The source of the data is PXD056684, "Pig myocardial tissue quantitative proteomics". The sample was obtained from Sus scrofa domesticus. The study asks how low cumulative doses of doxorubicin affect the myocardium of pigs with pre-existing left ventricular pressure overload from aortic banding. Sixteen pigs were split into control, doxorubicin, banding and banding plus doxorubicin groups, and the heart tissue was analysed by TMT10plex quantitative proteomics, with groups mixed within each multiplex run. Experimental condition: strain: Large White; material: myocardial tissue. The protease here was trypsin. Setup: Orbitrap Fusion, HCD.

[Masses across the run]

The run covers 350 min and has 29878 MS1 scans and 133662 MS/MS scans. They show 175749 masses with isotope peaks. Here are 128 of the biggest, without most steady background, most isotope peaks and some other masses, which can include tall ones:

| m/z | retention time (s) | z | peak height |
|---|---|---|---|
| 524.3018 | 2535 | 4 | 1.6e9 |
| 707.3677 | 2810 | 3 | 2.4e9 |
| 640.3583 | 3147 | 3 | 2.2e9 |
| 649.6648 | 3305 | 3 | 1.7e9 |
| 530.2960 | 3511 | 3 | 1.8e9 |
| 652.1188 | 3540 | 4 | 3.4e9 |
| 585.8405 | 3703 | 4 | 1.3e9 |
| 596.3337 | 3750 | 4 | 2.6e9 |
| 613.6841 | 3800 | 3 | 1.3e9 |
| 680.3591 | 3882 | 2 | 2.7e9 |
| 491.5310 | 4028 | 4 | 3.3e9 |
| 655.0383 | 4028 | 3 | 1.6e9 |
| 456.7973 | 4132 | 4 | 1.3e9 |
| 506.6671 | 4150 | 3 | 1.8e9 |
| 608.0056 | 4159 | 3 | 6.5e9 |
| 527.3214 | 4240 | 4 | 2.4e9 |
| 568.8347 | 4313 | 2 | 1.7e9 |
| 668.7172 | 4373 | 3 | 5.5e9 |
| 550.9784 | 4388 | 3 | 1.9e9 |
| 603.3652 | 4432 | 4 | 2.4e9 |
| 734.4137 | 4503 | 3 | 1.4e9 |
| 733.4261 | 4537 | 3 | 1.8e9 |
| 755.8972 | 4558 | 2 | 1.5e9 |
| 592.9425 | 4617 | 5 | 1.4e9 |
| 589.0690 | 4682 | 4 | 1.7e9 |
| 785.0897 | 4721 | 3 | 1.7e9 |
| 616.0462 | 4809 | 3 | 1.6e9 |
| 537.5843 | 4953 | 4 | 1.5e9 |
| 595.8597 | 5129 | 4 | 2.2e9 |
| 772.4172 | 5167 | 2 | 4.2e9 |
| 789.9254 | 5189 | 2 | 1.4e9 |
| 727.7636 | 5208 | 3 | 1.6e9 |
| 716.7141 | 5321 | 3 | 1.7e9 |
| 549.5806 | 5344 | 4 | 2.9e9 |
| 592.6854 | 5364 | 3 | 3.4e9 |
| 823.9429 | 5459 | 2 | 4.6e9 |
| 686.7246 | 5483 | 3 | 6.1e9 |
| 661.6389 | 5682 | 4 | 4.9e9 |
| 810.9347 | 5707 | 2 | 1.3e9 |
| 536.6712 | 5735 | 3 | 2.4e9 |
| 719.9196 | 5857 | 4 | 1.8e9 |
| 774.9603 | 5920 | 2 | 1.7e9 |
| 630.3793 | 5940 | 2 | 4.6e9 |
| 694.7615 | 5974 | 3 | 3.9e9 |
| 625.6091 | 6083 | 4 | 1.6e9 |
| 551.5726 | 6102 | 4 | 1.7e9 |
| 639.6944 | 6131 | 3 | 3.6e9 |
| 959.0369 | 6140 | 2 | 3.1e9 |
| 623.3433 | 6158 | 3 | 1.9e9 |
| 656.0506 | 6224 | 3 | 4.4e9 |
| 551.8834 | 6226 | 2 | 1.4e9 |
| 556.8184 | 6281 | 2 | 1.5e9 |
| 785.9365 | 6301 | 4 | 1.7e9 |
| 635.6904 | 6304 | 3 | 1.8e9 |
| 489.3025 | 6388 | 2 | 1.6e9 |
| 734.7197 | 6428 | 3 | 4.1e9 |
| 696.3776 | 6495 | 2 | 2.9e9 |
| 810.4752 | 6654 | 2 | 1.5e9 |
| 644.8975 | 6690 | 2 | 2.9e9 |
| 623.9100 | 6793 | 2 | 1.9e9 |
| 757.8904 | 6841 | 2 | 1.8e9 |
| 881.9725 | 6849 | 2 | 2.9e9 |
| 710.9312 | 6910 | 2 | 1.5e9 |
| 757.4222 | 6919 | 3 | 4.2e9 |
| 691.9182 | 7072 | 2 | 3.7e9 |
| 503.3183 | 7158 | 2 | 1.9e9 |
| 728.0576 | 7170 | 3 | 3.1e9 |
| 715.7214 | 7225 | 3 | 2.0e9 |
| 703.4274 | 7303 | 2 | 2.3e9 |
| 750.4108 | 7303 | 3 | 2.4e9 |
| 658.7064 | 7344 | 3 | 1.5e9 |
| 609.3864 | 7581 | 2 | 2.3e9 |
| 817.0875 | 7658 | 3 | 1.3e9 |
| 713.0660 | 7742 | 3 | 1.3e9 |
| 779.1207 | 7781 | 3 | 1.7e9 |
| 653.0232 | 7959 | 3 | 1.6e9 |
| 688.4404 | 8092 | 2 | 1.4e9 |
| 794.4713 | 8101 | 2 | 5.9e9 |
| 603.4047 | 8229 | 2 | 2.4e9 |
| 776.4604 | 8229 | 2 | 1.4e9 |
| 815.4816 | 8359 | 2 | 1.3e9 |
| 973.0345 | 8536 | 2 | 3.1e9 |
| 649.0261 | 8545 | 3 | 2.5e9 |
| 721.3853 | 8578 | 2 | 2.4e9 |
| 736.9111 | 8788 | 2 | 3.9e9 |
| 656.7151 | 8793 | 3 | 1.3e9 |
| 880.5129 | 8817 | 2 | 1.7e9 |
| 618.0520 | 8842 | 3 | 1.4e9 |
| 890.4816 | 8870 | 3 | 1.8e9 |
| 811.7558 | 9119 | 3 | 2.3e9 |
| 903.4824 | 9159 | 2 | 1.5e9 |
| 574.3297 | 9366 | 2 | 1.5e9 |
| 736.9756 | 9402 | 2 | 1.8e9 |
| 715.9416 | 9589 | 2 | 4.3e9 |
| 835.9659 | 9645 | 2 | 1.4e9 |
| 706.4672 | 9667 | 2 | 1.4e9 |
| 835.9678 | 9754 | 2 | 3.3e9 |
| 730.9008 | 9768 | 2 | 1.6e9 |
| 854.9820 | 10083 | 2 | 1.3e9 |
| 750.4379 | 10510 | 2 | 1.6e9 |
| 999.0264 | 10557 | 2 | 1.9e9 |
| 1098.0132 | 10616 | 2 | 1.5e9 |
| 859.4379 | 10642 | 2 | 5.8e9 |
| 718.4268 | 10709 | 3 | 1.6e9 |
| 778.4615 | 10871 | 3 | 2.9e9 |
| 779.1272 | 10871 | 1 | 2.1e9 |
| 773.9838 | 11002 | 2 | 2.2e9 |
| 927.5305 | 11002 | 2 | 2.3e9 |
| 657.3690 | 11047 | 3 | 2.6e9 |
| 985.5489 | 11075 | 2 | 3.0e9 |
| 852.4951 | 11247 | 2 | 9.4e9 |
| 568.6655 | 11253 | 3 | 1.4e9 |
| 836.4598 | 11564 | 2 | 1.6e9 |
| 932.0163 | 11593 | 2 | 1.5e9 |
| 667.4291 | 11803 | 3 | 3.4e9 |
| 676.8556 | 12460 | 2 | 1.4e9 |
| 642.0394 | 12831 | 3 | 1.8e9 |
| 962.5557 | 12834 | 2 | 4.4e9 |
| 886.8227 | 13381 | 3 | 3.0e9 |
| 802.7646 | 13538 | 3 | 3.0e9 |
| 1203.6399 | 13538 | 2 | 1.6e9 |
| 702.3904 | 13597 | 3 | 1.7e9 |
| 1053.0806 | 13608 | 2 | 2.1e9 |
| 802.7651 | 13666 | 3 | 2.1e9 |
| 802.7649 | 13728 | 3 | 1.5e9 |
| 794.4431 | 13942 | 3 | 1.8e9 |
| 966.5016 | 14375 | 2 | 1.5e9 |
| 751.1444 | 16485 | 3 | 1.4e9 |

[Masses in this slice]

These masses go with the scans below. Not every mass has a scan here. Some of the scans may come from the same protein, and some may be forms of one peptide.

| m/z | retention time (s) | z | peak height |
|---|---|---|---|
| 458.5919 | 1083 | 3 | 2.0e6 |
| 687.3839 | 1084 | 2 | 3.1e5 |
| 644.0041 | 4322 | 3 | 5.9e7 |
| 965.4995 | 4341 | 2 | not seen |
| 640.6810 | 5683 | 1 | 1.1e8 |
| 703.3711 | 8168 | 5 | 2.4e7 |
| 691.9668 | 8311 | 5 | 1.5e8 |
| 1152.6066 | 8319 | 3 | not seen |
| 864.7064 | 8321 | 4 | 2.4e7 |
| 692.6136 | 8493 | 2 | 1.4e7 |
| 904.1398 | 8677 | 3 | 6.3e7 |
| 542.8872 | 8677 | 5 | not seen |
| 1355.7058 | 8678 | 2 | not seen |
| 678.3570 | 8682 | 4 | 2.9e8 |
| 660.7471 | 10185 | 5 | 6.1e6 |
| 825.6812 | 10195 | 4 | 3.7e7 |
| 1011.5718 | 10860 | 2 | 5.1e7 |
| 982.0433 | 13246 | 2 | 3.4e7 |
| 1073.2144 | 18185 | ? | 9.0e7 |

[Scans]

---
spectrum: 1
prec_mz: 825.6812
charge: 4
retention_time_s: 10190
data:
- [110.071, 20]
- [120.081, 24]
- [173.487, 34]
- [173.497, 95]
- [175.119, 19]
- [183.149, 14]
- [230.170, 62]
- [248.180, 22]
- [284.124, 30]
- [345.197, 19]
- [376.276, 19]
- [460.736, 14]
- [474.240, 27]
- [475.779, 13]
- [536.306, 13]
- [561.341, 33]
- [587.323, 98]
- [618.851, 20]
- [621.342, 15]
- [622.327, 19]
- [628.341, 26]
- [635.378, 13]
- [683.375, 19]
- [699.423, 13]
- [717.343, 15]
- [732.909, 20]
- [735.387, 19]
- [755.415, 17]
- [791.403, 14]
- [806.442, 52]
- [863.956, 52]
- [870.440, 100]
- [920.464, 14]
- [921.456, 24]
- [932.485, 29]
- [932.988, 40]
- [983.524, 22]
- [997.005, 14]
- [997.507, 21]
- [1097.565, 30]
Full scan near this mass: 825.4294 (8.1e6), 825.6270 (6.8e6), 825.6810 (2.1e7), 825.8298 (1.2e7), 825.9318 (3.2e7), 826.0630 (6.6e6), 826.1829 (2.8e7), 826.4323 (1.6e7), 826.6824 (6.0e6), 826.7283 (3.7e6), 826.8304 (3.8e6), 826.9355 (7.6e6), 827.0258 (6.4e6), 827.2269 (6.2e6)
Peptide: (tmt)-DELPADLNPLEHDFVEDK(tmt)EVC(cam)K(tmt) 0.99
Peak identities:
* 870.44 = b6
* 587.32 = b3
* 230.17 = intact tag
* 863.96 = y10 2+
* 806.44 = y9 2+
* 932.99 = y11 2+ isotope
* 561.34 = y5 2+
* 1097.57 = b8
* 284.12 = internal-PAD
* 932.49 = y11 2+
* 474.24 = b2
* 120.08 = Imm-F
* 983.52 = b7
* 997.51 = y12 2+ isotope
* 110.07 = Imm-H
* 618.85 = y6 2+
* 732.91 = y8 2+
* 345.20 = b1
* 683.38 = y7 2+
* 376.28 = y1
* 755.42 = b5
* 997.01 = y12 2+
* 536.31 = y2
* 635.38 = y3

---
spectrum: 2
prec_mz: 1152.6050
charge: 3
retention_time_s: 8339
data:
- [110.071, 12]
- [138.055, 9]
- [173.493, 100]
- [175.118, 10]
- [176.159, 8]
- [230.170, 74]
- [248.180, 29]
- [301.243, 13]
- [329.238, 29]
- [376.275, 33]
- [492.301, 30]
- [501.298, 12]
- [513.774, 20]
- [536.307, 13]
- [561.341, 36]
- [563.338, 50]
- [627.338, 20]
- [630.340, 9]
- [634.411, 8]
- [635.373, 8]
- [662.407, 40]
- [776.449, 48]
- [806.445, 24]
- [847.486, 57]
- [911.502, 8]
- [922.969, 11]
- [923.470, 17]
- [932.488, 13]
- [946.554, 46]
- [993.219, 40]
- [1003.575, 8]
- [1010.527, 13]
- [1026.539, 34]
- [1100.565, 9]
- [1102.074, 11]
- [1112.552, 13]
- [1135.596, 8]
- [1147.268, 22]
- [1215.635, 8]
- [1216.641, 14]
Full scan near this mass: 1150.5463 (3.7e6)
Against scan 1, the neutral mass is about 156.10 Da heavier. Recurring here: scan 1's y1, y2, y3, y5 2+, y9 2+ and y11 2+. Shifted by that mass: that scan's b1 to 501.30 (b2 here), b2 to 630.34 (b3 here), b6 to 1026.54 (b7 here).
Peptide: (tmt)-RDELPADLNPLEHDFVEDK(tmt)EVC(cam)K(tmt) 0.99
Peak identities:
* 230.17 = intact tag
* 561.34 = y5 2+
* 1026.54 = b7
* 376.28 = y1
* 806.45 = y9 2+
* 627.34 = b9 2+
* 513.77 = b7 2+
* 923.47 = b14 2+ isotope
* 536.31 = y2
* 932.49 = y11 2+
* 501.30 = b2
* 110.07 = Imm-H
* 1102.07 = y14 2+
* 922.97 = b14 2+
* 630.34 = b3
* 635.37 = y3
* 1215.64 = y16 2+

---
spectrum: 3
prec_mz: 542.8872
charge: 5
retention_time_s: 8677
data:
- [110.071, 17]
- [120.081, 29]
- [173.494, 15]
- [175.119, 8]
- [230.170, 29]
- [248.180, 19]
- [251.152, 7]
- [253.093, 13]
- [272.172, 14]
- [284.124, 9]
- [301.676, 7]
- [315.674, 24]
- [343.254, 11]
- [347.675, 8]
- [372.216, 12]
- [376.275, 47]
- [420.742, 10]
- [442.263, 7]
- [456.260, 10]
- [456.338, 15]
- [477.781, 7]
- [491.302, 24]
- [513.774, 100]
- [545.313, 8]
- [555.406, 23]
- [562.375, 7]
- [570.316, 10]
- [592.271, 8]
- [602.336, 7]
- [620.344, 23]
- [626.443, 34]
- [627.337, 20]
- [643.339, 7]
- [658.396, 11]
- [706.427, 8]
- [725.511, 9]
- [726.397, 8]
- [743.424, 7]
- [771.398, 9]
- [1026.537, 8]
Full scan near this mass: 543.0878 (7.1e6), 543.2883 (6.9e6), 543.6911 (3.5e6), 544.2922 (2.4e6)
Compared with scan 2, the neutral mass is about 745.39 Da lighter. Shared peaks include that scan's b7, b7 2+, b9 2+ and y1.
Peptide: (tmt)-RDELPADLNPLEHDFVEDK(tmt) 0.99
Peak identities:
* 513.77 = b7 2+
* 376.28 = y1
* 120.08 = Imm-F
* 230.17 = intact tag
* 315.67 = b3 2+
* 491.30 = y2
* 620.34 = y3
* 627.34 = b9 2+
* 110.07 = Imm-H
* 253.09 = internal-HD
* 372.22 = b4 2+
* 570.32 = b8 2+
* 456.26 = b6 2+
* 420.74 = b5 2+
* 284.12 = internal-PAD
* 726.40 = b4-NH3
* 592.27 = internal-PLEHD
* 1026.54 = b7
* 743.42 = b4
* 251.15 = b2 2+
* 602.34 = y3-H2O

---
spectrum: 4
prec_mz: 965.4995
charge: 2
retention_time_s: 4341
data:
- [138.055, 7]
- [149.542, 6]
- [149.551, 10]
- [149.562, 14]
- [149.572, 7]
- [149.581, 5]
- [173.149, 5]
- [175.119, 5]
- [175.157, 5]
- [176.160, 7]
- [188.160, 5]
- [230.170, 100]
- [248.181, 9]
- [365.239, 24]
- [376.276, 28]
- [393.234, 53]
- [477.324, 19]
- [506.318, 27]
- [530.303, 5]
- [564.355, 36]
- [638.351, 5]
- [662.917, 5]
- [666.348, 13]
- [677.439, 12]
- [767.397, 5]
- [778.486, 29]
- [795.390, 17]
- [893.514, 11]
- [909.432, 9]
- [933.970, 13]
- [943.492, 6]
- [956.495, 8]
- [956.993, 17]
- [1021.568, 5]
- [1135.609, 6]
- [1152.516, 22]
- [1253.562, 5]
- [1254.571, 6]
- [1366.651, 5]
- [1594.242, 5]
Peptide: (tmt)-YIC(cam)ENQDTISTK(tmt) 0.99
Peak identities:
* 230.17 = intact tag
* 393.23 = b1
* 564.36 = y3
* 778.49 = y5
* 376.28 = y1
* 506.32 = b2
* 365.24 = a1
* 1152.52 = b7
* 477.32 = y2
* 956.99 = precursor-NH3 2+
* 795.39 = b4
* 666.35 = b3
* 677.44 = y4
* 893.51 = y6
* 909.43 = b5
* 956.50 = precursor-H2O 2+
* 1135.61 = y8
* 1254.57 = b8 isotope
* 1253.56 = b8
* 767.40 = a4
* 638.35 = a3
* 1366.65 = b9
* 1021.57 = y7

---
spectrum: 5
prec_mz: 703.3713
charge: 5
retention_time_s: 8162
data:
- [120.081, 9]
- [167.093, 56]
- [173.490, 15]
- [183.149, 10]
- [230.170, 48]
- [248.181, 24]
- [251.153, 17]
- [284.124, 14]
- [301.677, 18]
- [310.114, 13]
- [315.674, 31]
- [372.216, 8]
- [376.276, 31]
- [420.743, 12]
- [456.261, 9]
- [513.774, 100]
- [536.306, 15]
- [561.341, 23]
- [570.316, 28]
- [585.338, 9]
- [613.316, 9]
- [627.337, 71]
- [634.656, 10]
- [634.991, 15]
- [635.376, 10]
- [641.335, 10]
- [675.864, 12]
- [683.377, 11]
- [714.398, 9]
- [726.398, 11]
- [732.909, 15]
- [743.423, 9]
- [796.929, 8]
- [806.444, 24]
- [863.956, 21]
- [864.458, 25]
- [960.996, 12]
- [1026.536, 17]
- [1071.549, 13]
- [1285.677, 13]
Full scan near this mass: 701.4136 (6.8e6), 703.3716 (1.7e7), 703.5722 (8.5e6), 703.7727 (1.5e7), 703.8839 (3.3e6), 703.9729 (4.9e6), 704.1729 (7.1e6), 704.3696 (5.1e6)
Relative to scan 2, this peptide measures about 57.03 Da heavier. Recurring here: that scan's b7, b7 2+, b9 2+, y1, y2, y3, y5 2+ and y9 2+. Moved by the same mass, divided by the ion's charge: scan 2's y11 2+ to 961.00.
Peptide: (tmt)-RDELPADLNPLEH(cam)DFVEDK(tmt)EVC(cam)K(tmt) 0.90
Peak identities:
* 513.77 = b7 2+
* 627.34 = b9 2+
* 230.17 = intact tag
* 376.28 = y1
* 315.67 = b3 2+
* 570.32 = b8 2+
* 864.46 = y10 2+ isotope
* 806.44 = y9 2+
* 561.34 = y5 2+
* 863.96 = y10 2+
* 1026.54 = b7
* 251.15 = b2 2+
* 536.31 = y2
* 634.99 = b14 3+ isotope
* 732.91 = y8 2+
* 284.12 = internal-PAD
* 310.11 = internal-H(cam)D
* 420.74 = b5 2+
* 961.00 = y11 2+
* 675.86 = b10 2+
* 726.40 = b4-NH3
* 683.38 = y7 2+
* 634.66 = b14 3+
* 635.38 = y3
* 456.26 = b6 2+
* 743.42 = b4
* 613.32 = b3-NH3
* 120.08 = Imm-F
* 796.93 = b12 2+
* 372.22 = b4 2+

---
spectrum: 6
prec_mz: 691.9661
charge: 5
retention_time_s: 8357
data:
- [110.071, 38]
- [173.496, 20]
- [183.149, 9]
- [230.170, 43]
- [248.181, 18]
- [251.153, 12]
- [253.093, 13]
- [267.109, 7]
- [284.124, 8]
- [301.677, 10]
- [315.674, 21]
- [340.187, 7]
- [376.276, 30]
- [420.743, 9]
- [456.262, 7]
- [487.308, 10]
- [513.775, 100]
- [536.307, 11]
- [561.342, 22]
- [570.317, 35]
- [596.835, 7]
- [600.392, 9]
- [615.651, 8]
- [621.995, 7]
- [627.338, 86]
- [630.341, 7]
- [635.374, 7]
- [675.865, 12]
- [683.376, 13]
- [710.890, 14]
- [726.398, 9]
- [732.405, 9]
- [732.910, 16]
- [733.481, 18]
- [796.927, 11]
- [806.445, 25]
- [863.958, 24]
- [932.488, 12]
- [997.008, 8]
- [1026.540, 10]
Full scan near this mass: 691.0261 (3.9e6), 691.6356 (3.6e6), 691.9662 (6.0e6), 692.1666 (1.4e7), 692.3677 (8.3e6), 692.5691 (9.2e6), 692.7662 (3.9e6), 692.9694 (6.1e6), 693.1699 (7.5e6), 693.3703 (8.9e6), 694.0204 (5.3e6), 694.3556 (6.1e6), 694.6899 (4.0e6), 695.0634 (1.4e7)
Same neutral mass as scan 2, at another charge and at about the same time. Shared peaks include scan 2's b7 2+, b9 2+, y1, y2, y3, y5 2+, y9 2+ and y11 2+.
Peptide: (tmt)-RDELPADLNPLEHDFVEDK(tmt)EVC(cam)K(tmt) 0.99
Peak identities:
* 513.78 = b7 2+
* 627.34 = b9 2+
* 230.17 = intact tag
* 110.07 = Imm-H
* 570.32 = b8 2+
* 376.28 = y1
* 806.45 = y9 2+
* 863.96 = y10 2+
* 561.34 = y5 2+
* 315.67 = b3 2+
* 732.91 = y8 2+
* 683.38 = y7 2+
* 253.09 = internal-HD
* 251.15 = b2 2+
* 675.87 = b10 2+
* 932.49 = y11 2+
* 796.93 = b12 2+
* 536.31 = y2
* 1026.54 = b7
* 487.31 = internal-K(tmt)E
* 732.41 = b11 2+
* 420.74 = b5 2+
* 726.40 = b4-NH3
* 284.12 = internal-PAD
* 997.01 = y12 2+
* 615.65 = b14 3+
* 635.37 = y3
* 267.11 = internal-EH
* 456.26 = b6 2+
* 630.34 = b3
* 622.00 = y11 3+
* 340.19 = internal-ELP

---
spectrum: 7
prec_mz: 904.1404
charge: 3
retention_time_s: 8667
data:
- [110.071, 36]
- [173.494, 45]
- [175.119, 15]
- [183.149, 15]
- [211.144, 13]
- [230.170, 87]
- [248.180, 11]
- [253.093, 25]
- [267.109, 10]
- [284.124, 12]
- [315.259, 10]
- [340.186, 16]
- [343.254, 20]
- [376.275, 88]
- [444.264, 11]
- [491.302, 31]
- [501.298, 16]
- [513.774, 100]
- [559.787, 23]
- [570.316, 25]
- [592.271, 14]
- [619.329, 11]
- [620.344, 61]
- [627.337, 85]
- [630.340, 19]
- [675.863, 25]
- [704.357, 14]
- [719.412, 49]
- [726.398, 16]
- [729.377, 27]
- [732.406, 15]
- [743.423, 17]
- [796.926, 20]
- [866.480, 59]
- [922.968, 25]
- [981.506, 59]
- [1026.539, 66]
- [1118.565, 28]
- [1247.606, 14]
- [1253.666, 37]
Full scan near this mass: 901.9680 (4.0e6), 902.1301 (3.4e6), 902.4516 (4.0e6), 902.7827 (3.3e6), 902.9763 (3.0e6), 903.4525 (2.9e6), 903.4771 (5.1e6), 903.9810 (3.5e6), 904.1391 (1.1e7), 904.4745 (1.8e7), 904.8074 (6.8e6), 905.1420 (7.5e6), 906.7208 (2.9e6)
Same neutral mass as scan 3, at another charge and at about the same time. Recurring here: that scan's b4, b7, b7 2+, b8 2+, b9 2+, y1, y2 and y3.
Peptide: (tmt)-RDELPADLNPLEHDFVEDK(tmt) 0.99
Peak identities:
* 513.77 = b7 2+
* 376.28 = y1
* 230.17 = intact tag
* 627.34 = b9 2+
* 1026.54 = b7
* 620.34 = y3
* 866.48 = y5
* 981.51 = y6
* 719.41 = y4
* 1253.67 = b9
* 110.07 = Imm-H
* 491.30 = y2
* 1118.57 = y7
* 729.38 = y10 2+
* 570.32 = b8 2+
* 922.97 = b14 2+
* 253.09 = internal-HD
* 675.86 = b10 2+
* 559.79 = y7 2+
* 796.93 = b12 2+
* 630.34 = b3
* 743.42 = b4
* 501.30 = b2
* 340.19 = internal-ELP
* 726.40 = b4-NH3
* 183.15 = internal-LP-CO
* 732.41 = b11 2+
* 592.27 = internal-PLEHD
* 1247.61 = y8
* 211.14 = internal-LP
* 284.12 = internal-PAD
* 267.11 = internal-EH

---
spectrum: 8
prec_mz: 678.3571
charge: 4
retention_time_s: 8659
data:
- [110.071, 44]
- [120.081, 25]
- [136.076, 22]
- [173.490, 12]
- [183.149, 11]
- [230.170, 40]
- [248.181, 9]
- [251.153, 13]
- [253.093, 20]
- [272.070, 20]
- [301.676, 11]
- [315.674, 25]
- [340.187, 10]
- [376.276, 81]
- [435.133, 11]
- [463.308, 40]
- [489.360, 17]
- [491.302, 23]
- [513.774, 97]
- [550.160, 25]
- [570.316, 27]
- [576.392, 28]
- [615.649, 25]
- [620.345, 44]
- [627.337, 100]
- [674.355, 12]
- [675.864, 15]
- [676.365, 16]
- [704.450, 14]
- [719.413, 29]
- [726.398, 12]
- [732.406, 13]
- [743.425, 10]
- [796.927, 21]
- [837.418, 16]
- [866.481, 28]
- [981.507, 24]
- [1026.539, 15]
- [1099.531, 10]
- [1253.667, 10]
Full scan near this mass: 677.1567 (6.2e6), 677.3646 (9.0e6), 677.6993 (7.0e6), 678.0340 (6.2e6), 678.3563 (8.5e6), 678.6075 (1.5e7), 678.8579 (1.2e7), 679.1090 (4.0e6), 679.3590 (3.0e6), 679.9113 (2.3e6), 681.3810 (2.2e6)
Same neutral mass as scan 7, in a different charge state and at about the same time. Shared peaks include that scan's b11 2+, b12 2+, y1, y2, y3, y4, y5 and y6.
Peptide: (tmt)-RDELPADLNPLEHDFVEDK(tmt) 0.99
Peak identities:
* 627.34 = b9 2+
* 513.77 = b7 2+
* 376.28 = y1
* 620.35 = y3
* 110.07 = Imm-H
* 230.17 = intact tag
* 719.41 = y4
* 866.48 = y5
* 570.32 = b8 2+
* 120.08 = Imm-F
* 615.65 = b14 3+
* 315.67 = b3 2+
* 981.51 = y6
* 491.30 = y2
* 796.93 = b12 2+
* 253.09 = internal-HD
* 676.37 = b10 2+ isotope
* 675.86 = b10 2+
* 1026.54 = b7
* 732.41 = b11 2+
* 251.15 = b2 2+
* 726.40 = b4-NH3
* 1253.67 = b9
* 340.19 = internal-ELP
* 743.43 = b4

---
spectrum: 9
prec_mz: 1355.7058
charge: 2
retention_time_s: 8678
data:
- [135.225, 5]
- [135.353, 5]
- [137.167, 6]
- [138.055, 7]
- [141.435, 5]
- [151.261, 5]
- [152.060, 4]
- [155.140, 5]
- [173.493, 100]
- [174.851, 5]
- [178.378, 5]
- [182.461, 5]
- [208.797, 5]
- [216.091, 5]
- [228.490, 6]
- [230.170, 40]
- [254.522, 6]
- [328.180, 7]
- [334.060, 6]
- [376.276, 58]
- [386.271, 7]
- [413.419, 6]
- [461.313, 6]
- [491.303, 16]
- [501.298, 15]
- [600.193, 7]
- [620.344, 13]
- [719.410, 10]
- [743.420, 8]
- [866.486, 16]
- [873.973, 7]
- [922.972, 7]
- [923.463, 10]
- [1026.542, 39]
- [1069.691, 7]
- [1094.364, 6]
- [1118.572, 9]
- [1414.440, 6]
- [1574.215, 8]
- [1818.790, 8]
Same neutral mass as scan 8, in a different charge state and at about the same time. Shared peaks include that scan's b4, b7, y1, y2, y3, y4 and y5.
Peptide: (tmt)-RDELPADLNPLEHDFVEDK(tmt) 0.99
Peak identities:
* 376.28 = y1
* 230.17 = intact tag
* 1026.54 = b7
* 866.49 = y5
* 491.30 = y2
* 501.30 = b2
* 620.34 = y3
* 719.41 = y4
* 1118.57 = y7
* 743.42 = b4
* 922.97 = b14 2+
* 386.27 = b1

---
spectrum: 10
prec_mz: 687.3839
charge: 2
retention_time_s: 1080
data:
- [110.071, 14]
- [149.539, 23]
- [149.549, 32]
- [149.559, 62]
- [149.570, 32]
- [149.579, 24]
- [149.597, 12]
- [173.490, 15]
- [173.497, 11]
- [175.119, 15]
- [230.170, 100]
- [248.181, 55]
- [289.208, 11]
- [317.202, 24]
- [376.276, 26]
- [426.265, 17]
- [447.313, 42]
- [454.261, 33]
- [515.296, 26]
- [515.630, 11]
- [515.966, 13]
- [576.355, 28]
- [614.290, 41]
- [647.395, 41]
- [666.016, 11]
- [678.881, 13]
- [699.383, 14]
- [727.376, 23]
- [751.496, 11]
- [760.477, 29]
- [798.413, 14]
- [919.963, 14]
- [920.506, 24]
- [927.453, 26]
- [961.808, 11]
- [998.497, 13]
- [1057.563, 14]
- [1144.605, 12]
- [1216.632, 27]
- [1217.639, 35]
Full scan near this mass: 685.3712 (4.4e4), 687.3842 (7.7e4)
Peptide: (tmt)-SHC(cam)IAEAK(tmt) 0.99
Peak identities:
* 230.17 = intact tag
* 447.31 = y2
* 647.40 = y4
* 614.29 = b3
* 454.26 = b2
* 760.48 = y5
* 576.36 = y3
* 927.45 = b6
* 376.28 = y1
* 920.51 = y6
* 317.20 = b1
* 727.38 = b4
* 426.27 = a2
* 798.41 = b5
* 110.07 = Imm-H
* 1057.56 = y7
* 699.38 = a4
* 998.50 = b7
* 289.21 = a1

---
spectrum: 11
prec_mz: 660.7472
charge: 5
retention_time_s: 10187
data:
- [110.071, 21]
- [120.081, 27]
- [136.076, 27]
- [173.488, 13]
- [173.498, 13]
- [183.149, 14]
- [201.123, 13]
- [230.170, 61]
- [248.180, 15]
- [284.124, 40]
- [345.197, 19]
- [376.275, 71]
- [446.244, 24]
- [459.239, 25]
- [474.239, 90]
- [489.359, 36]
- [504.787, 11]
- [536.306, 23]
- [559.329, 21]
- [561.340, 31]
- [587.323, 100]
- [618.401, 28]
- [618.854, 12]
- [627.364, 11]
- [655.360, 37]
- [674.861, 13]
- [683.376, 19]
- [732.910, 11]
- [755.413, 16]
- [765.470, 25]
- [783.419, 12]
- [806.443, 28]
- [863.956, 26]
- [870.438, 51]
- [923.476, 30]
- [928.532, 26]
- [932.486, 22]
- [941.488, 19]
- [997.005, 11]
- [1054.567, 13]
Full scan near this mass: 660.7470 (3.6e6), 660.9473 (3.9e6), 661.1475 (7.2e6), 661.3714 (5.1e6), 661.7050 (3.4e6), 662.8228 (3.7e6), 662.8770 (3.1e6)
The same neutral mass as scan 1, in a different charge state and at about the same time. Shared peaks include that scan's y5 2+, y6 2+, y7 2+, y8 2+, y9 2+, y10 2+, y11 2+ and y12 2+.
Peptide: (tmt)-DELPADLNPLEHDFVEDK(tmt)EVC(cam)K(tmt) 0.99
Peak identities:
* 587.32 = b3
* 474.24 = b2
* 376.28 = y1
* 230.17 = intact tag
* 870.44 = b6
* 284.12 = internal-PAD
* 561.34 = y5 2+
* 923.48 = y11-H2O 2+
* 806.44 = y9 2+
* 120.08 = Imm-F
* 863.96 = y10 2+
* 446.24 = a2
* 536.31 = y2
* 932.49 = y11 2+
* 559.33 = a3
* 110.07 = Imm-H
* 345.20 = b1
* 683.38 = y7 2+
* 755.41 = b5
* 674.86 = y7-NH3 2+
* 618.85 = y6 2+
* 732.91 = y8 2+
* 997.01 = y12 2+
Another precursor seems to contribute: (tmt)-GDGPVQGTIYFELK(tmt), 3+, precursor 661.37. Ions: b3 459.24, y2 489.36, y3 618.40, b5 655.36, y4 765.47, b6 783.42, y5 928.53, b8 941.49, b9 1054.57

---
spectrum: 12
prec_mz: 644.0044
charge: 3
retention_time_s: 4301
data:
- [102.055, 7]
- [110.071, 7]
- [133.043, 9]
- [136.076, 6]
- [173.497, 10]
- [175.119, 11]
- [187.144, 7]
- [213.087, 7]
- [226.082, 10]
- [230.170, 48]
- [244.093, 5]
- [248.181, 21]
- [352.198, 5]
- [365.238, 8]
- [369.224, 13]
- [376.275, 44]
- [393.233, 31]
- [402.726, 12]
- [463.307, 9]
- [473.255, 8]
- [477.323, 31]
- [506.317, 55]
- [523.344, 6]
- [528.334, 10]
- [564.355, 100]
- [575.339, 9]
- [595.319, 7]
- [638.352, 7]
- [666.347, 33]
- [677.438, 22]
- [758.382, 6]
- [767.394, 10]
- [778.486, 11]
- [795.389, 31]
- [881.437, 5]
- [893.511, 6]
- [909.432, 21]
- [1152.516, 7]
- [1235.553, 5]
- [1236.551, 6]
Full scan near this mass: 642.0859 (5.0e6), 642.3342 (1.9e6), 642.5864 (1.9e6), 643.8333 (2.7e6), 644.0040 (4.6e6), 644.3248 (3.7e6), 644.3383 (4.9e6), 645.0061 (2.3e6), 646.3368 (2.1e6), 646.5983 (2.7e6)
Same neutral mass as scan 4, in a different charge state. The peaks in common include scan 4's b5, b7, y1, y2, y3, y4, y5 and y6.
Peptide: (tmt)-YIC(cam)ENQDTISTK(tmt) 0.99
Peak identities:
* 564.36 = y3
* 506.32 = b2
* 230.17 = intact tag
* 376.28 = y1
* 666.35 = b3
* 795.39 = b4
* 477.32 = y2
* 393.23 = b1
* 677.44 = y4
* 909.43 = b5
* 778.49 = y5
* 226.08 = internal-EN-H2O
* 767.39 = a4
* 133.04 = Imm-C(cam)
* 365.24 = a1
* 102.06 = Imm-E
* 638.35 = a3
* 1152.52 = b7
* 893.51 = y6
* 1236.55 = b8-H2O isotope
* 136.08 = Imm-Y
* 244.09 = internal-EN
* 1235.55 = b8-H2O
* 881.44 = a5

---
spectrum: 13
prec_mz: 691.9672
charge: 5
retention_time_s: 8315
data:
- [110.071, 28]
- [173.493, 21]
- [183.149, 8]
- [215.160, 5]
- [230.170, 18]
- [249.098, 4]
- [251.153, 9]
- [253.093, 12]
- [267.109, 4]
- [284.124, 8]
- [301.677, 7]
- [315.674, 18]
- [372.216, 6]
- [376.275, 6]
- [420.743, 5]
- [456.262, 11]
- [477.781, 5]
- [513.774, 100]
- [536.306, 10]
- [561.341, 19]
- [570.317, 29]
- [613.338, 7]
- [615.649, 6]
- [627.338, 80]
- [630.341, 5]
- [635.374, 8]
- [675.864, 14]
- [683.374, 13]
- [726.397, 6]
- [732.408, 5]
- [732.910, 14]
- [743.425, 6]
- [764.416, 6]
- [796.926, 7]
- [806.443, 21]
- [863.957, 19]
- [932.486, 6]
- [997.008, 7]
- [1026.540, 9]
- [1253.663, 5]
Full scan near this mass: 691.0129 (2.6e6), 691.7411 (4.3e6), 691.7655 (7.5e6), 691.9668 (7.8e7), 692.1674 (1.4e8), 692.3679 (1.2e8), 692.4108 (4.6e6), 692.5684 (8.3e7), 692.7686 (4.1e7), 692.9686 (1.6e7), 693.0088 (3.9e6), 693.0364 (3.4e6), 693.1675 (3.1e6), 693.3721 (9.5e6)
Same precursor as scan 6. Shared peaks include scan 6's y3, y5 2+, y7 2+, y8 2+, y9 2+, y10 2+, y11 2+ and y12 2+.
Peptide: (tmt)-RDELPADLNPLEHDFVEDK(tmt)EVC(cam)K(tmt) 0.99
Peak identities:
* 513.77 = b7 2+
* 627.34 = b9 2+
* 570.32 = b8 2+
* 110.07 = Imm-H
* 806.44 = y9 2+
* 863.96 = y10 2+
* 561.34 = y5 2+
* 230.17 = intact tag
* 315.67 = b3 2+
* 675.86 = b10 2+
* 732.91 = y8 2+
* 683.37 = y7 2+
* 253.09 = internal-HD
* 456.26 = b6 2+
* 536.31 = y2
* 251.15 = b2 2+
* 1026.54 = b7
* 635.37 = y3
* 284.12 = internal-PAD
* 997.01 = y12 2+
* 796.93 = b12 2+
* 932.49 = y11 2+
* 376.28 = y1
* 372.22 = b4 2+
* 743.43 = b4
* 726.40 = b4-NH3
* 615.65 = b14 3+
* 764.42 = y4
* 1253.66 = b9
* 732.41 = b11 2+
* 420.74 = b5 2+
* 630.34 = b3
* 267.11 = internal-EH
* 249.10 = internal-EH-H2O

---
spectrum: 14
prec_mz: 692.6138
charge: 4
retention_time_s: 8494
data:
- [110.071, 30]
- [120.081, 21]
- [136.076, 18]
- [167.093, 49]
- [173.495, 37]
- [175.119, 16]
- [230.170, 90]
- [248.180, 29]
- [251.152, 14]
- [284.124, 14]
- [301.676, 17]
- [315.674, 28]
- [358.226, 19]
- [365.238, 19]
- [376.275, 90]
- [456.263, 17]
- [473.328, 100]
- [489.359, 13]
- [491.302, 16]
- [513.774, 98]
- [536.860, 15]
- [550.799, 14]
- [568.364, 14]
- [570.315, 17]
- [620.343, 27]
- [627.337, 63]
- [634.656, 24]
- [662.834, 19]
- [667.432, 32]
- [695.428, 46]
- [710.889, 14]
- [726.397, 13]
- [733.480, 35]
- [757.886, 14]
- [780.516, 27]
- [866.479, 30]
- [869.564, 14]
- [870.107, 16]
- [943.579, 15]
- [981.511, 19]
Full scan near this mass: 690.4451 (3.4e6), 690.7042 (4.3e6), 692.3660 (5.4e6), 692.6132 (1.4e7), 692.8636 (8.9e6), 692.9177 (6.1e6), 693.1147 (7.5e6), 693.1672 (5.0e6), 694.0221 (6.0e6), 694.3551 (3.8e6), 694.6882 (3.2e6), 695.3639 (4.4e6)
Against scan 3, this peptide measures about 57.03 Da heavier. Recurring here: that scan's b3 2+, b6 2+, b7 2+, b8 2+, b9 2+, y1, y2 and y3.
Peptide: (tmt)-RDELPADLNPLEH(cam)DFVEDK(tmt) 0.70
Peak identities:
* 513.77 = b7 2+
* 230.17 = intact tag
* 376.28 = y1
* 627.34 = b9 2+
* 866.48 = y5
* 110.07 = Imm-H
* 315.67 = b3 2+
* 620.34 = y3
* 634.66 = b14 3+
* 120.08 = Imm-F
* 981.51 = y6
* 456.26 = b6 2+
* 570.32 = b8 2+
* 491.30 = y2
* 251.15 = b2 2+
* 284.12 = internal-PAD
* 757.89 = y10 2+
* 726.40 = b4-NH3

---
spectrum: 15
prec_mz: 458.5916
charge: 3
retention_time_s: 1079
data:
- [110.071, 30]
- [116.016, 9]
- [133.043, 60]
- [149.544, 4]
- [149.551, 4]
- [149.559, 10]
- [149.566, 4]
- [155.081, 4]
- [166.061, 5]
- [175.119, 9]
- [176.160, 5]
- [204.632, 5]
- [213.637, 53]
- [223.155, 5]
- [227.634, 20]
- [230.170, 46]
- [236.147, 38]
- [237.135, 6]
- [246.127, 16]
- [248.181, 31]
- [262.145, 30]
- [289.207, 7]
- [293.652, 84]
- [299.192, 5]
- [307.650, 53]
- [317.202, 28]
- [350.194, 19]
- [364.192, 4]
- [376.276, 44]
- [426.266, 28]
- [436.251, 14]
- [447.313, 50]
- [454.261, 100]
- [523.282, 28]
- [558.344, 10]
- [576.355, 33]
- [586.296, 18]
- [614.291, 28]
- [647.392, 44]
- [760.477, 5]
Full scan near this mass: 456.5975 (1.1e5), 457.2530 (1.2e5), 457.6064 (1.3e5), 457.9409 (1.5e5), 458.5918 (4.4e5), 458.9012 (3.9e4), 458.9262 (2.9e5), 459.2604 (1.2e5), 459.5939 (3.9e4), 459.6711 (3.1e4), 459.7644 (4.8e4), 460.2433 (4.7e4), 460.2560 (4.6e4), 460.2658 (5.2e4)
Same neutral mass as scan 10, in a different charge state and at about the same time. The peaks in common include scan 10's b1, b2, b3, y1, y2, y3, y4 and y5.
Peptide: (tmt)-SHC(cam)IAEAK(tmt) 0.99
Peak identities:
* 454.26 = b2
* 133.04 = Imm-C(cam)
* 307.65 = b3 2+
* 447.31 = y2
* 230.17 = intact tag
* 647.39 = y4
* 376.28 = y1
* 576.36 = y3
* 110.07 = Imm-H
* 426.27 = a2
* 614.29 = b3
* 317.20 = b1
* 227.63 = b2 2+
* 586.30 = a3
* 436.25 = b2-H2O
* 558.34 = y3-H2O
* 289.21 = a1
* 760.48 = y5
* 364.19 = b4 2+

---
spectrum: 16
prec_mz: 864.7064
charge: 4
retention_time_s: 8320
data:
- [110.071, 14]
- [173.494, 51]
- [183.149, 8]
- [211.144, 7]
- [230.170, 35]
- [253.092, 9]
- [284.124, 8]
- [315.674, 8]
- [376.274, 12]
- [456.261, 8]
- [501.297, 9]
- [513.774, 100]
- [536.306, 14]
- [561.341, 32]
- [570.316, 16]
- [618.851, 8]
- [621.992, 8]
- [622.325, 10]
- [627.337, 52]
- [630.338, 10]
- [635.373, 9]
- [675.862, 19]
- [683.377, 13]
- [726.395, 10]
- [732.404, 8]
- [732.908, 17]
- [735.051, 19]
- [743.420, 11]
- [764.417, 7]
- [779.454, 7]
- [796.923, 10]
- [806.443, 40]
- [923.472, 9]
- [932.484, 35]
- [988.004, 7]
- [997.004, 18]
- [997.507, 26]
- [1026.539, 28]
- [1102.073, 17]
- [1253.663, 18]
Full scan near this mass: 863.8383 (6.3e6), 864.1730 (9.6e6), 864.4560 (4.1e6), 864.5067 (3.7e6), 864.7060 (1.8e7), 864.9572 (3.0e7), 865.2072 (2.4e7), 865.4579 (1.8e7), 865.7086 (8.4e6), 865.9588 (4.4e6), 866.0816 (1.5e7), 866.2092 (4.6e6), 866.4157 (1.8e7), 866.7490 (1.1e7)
The same neutral mass as scan 6, at another charge. Shared peaks include scan 6's y3, y5 2+, y7 2+, y8 2+, y9 2+, y11 2+, y11 3+ and y12 2+.
Peptide: (tmt)-RDELPADLNPLEHDFVEDK(tmt)EVC(cam)K(tmt) 0.99
Peak identities:
* 513.77 = b7 2+
* 627.34 = b9 2+
* 806.44 = y9 2+
* 932.48 = y11 2+
* 230.17 = intact tag
* 561.34 = y5 2+
* 1026.54 = b7
* 997.51 = y12 2+ isotope
* 675.86 = b10 2+
* 735.05 = y14 3+
* 1253.66 = b9
* 997.00 = y12 2+
* 1102.07 = y14 2+
* 732.91 = y8 2+
* 570.32 = b8 2+
* 110.07 = Imm-H
* 536.31 = y2
* 683.38 = y7 2+
* 376.27 = y1
* 743.42 = b4
* 630.34 = b3
* 622.33 = y11 3+ isotope
* 796.92 = b12 2+
* 726.40 = b4-NH3
* 253.09 = internal-HD
* 501.30 = b2
* 635.37 = y3
* 923.47 = y11-H2O 2+
* 284.12 = internal-PAD
* 618.85 = y6 2+
* 183.15 = internal-LP-CO
* 621.99 = y11 3+
* 456.26 = b6 2+
* 315.67 = b3 2+
* 732.40 = b11 2+
* 211.14 = internal-LP
* 764.42 = y4

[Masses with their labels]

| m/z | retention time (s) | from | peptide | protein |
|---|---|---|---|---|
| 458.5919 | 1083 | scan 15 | (tmt)-SHC(cam)IAEAK(tmt) | ALB |
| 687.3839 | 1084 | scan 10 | (tmt)-SHC(cam)IAEAK(tmt) | ALB |
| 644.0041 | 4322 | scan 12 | (tmt)-YIC(cam)ENQDTISTK(tmt) | ALB |
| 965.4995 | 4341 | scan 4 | (tmt)-YIC(cam)ENQDTISTK(tmt) | ALB |
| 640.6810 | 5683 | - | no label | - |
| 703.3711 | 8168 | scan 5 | (tmt)-RDELPADLNPLEH(cam)DFVEDK(tmt)EVC(cam)K(tmt) | ALB |
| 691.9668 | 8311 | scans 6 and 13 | (tmt)-RDELPADLNPLEHDFVEDK(tmt)EVC(cam)K(tmt) | ALB |
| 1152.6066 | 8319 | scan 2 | (tmt)-RDELPADLNPLEHDFVEDK(tmt)EVC(cam)K(tmt) | ALB |
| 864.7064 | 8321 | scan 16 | (tmt)-RDELPADLNPLEHDFVEDK(tmt)EVC(cam)K(tmt) | ALB |
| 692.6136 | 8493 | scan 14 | (tmt)-RDELPADLNPLEH(cam)DFVEDK(tmt) (uncertain) | ALB, if the peptide is right |
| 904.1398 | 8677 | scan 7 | (tmt)-RDELPADLNPLEHDFVEDK(tmt) | ALB |
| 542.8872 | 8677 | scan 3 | (tmt)-RDELPADLNPLEHDFVEDK(tmt) | ALB |
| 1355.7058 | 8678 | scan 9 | (tmt)-RDELPADLNPLEHDFVEDK(tmt) | ALB |
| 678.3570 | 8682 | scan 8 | (tmt)-RDELPADLNPLEHDFVEDK(tmt) | ALB |
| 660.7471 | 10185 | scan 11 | (tmt)-DELPADLNPLEHDFVEDK(tmt)EVC(cam)K(tmt) | ALB |
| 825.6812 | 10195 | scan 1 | (tmt)-DELPADLNPLEHDFVEDK(tmt)EVC(cam)K(tmt) | ALB |
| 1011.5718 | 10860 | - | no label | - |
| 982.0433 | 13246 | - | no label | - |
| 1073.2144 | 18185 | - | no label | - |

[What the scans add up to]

- Scans 1, 2, 3, 4, 5, 6, 7, 8, 9, 10, 11, 12, 13, 15 and 16: 5 peptides of Albumin (ALB, P08835). These scans cover residues 286-297 and 310-340 of its 607 residues. Scan 14 may belong here too.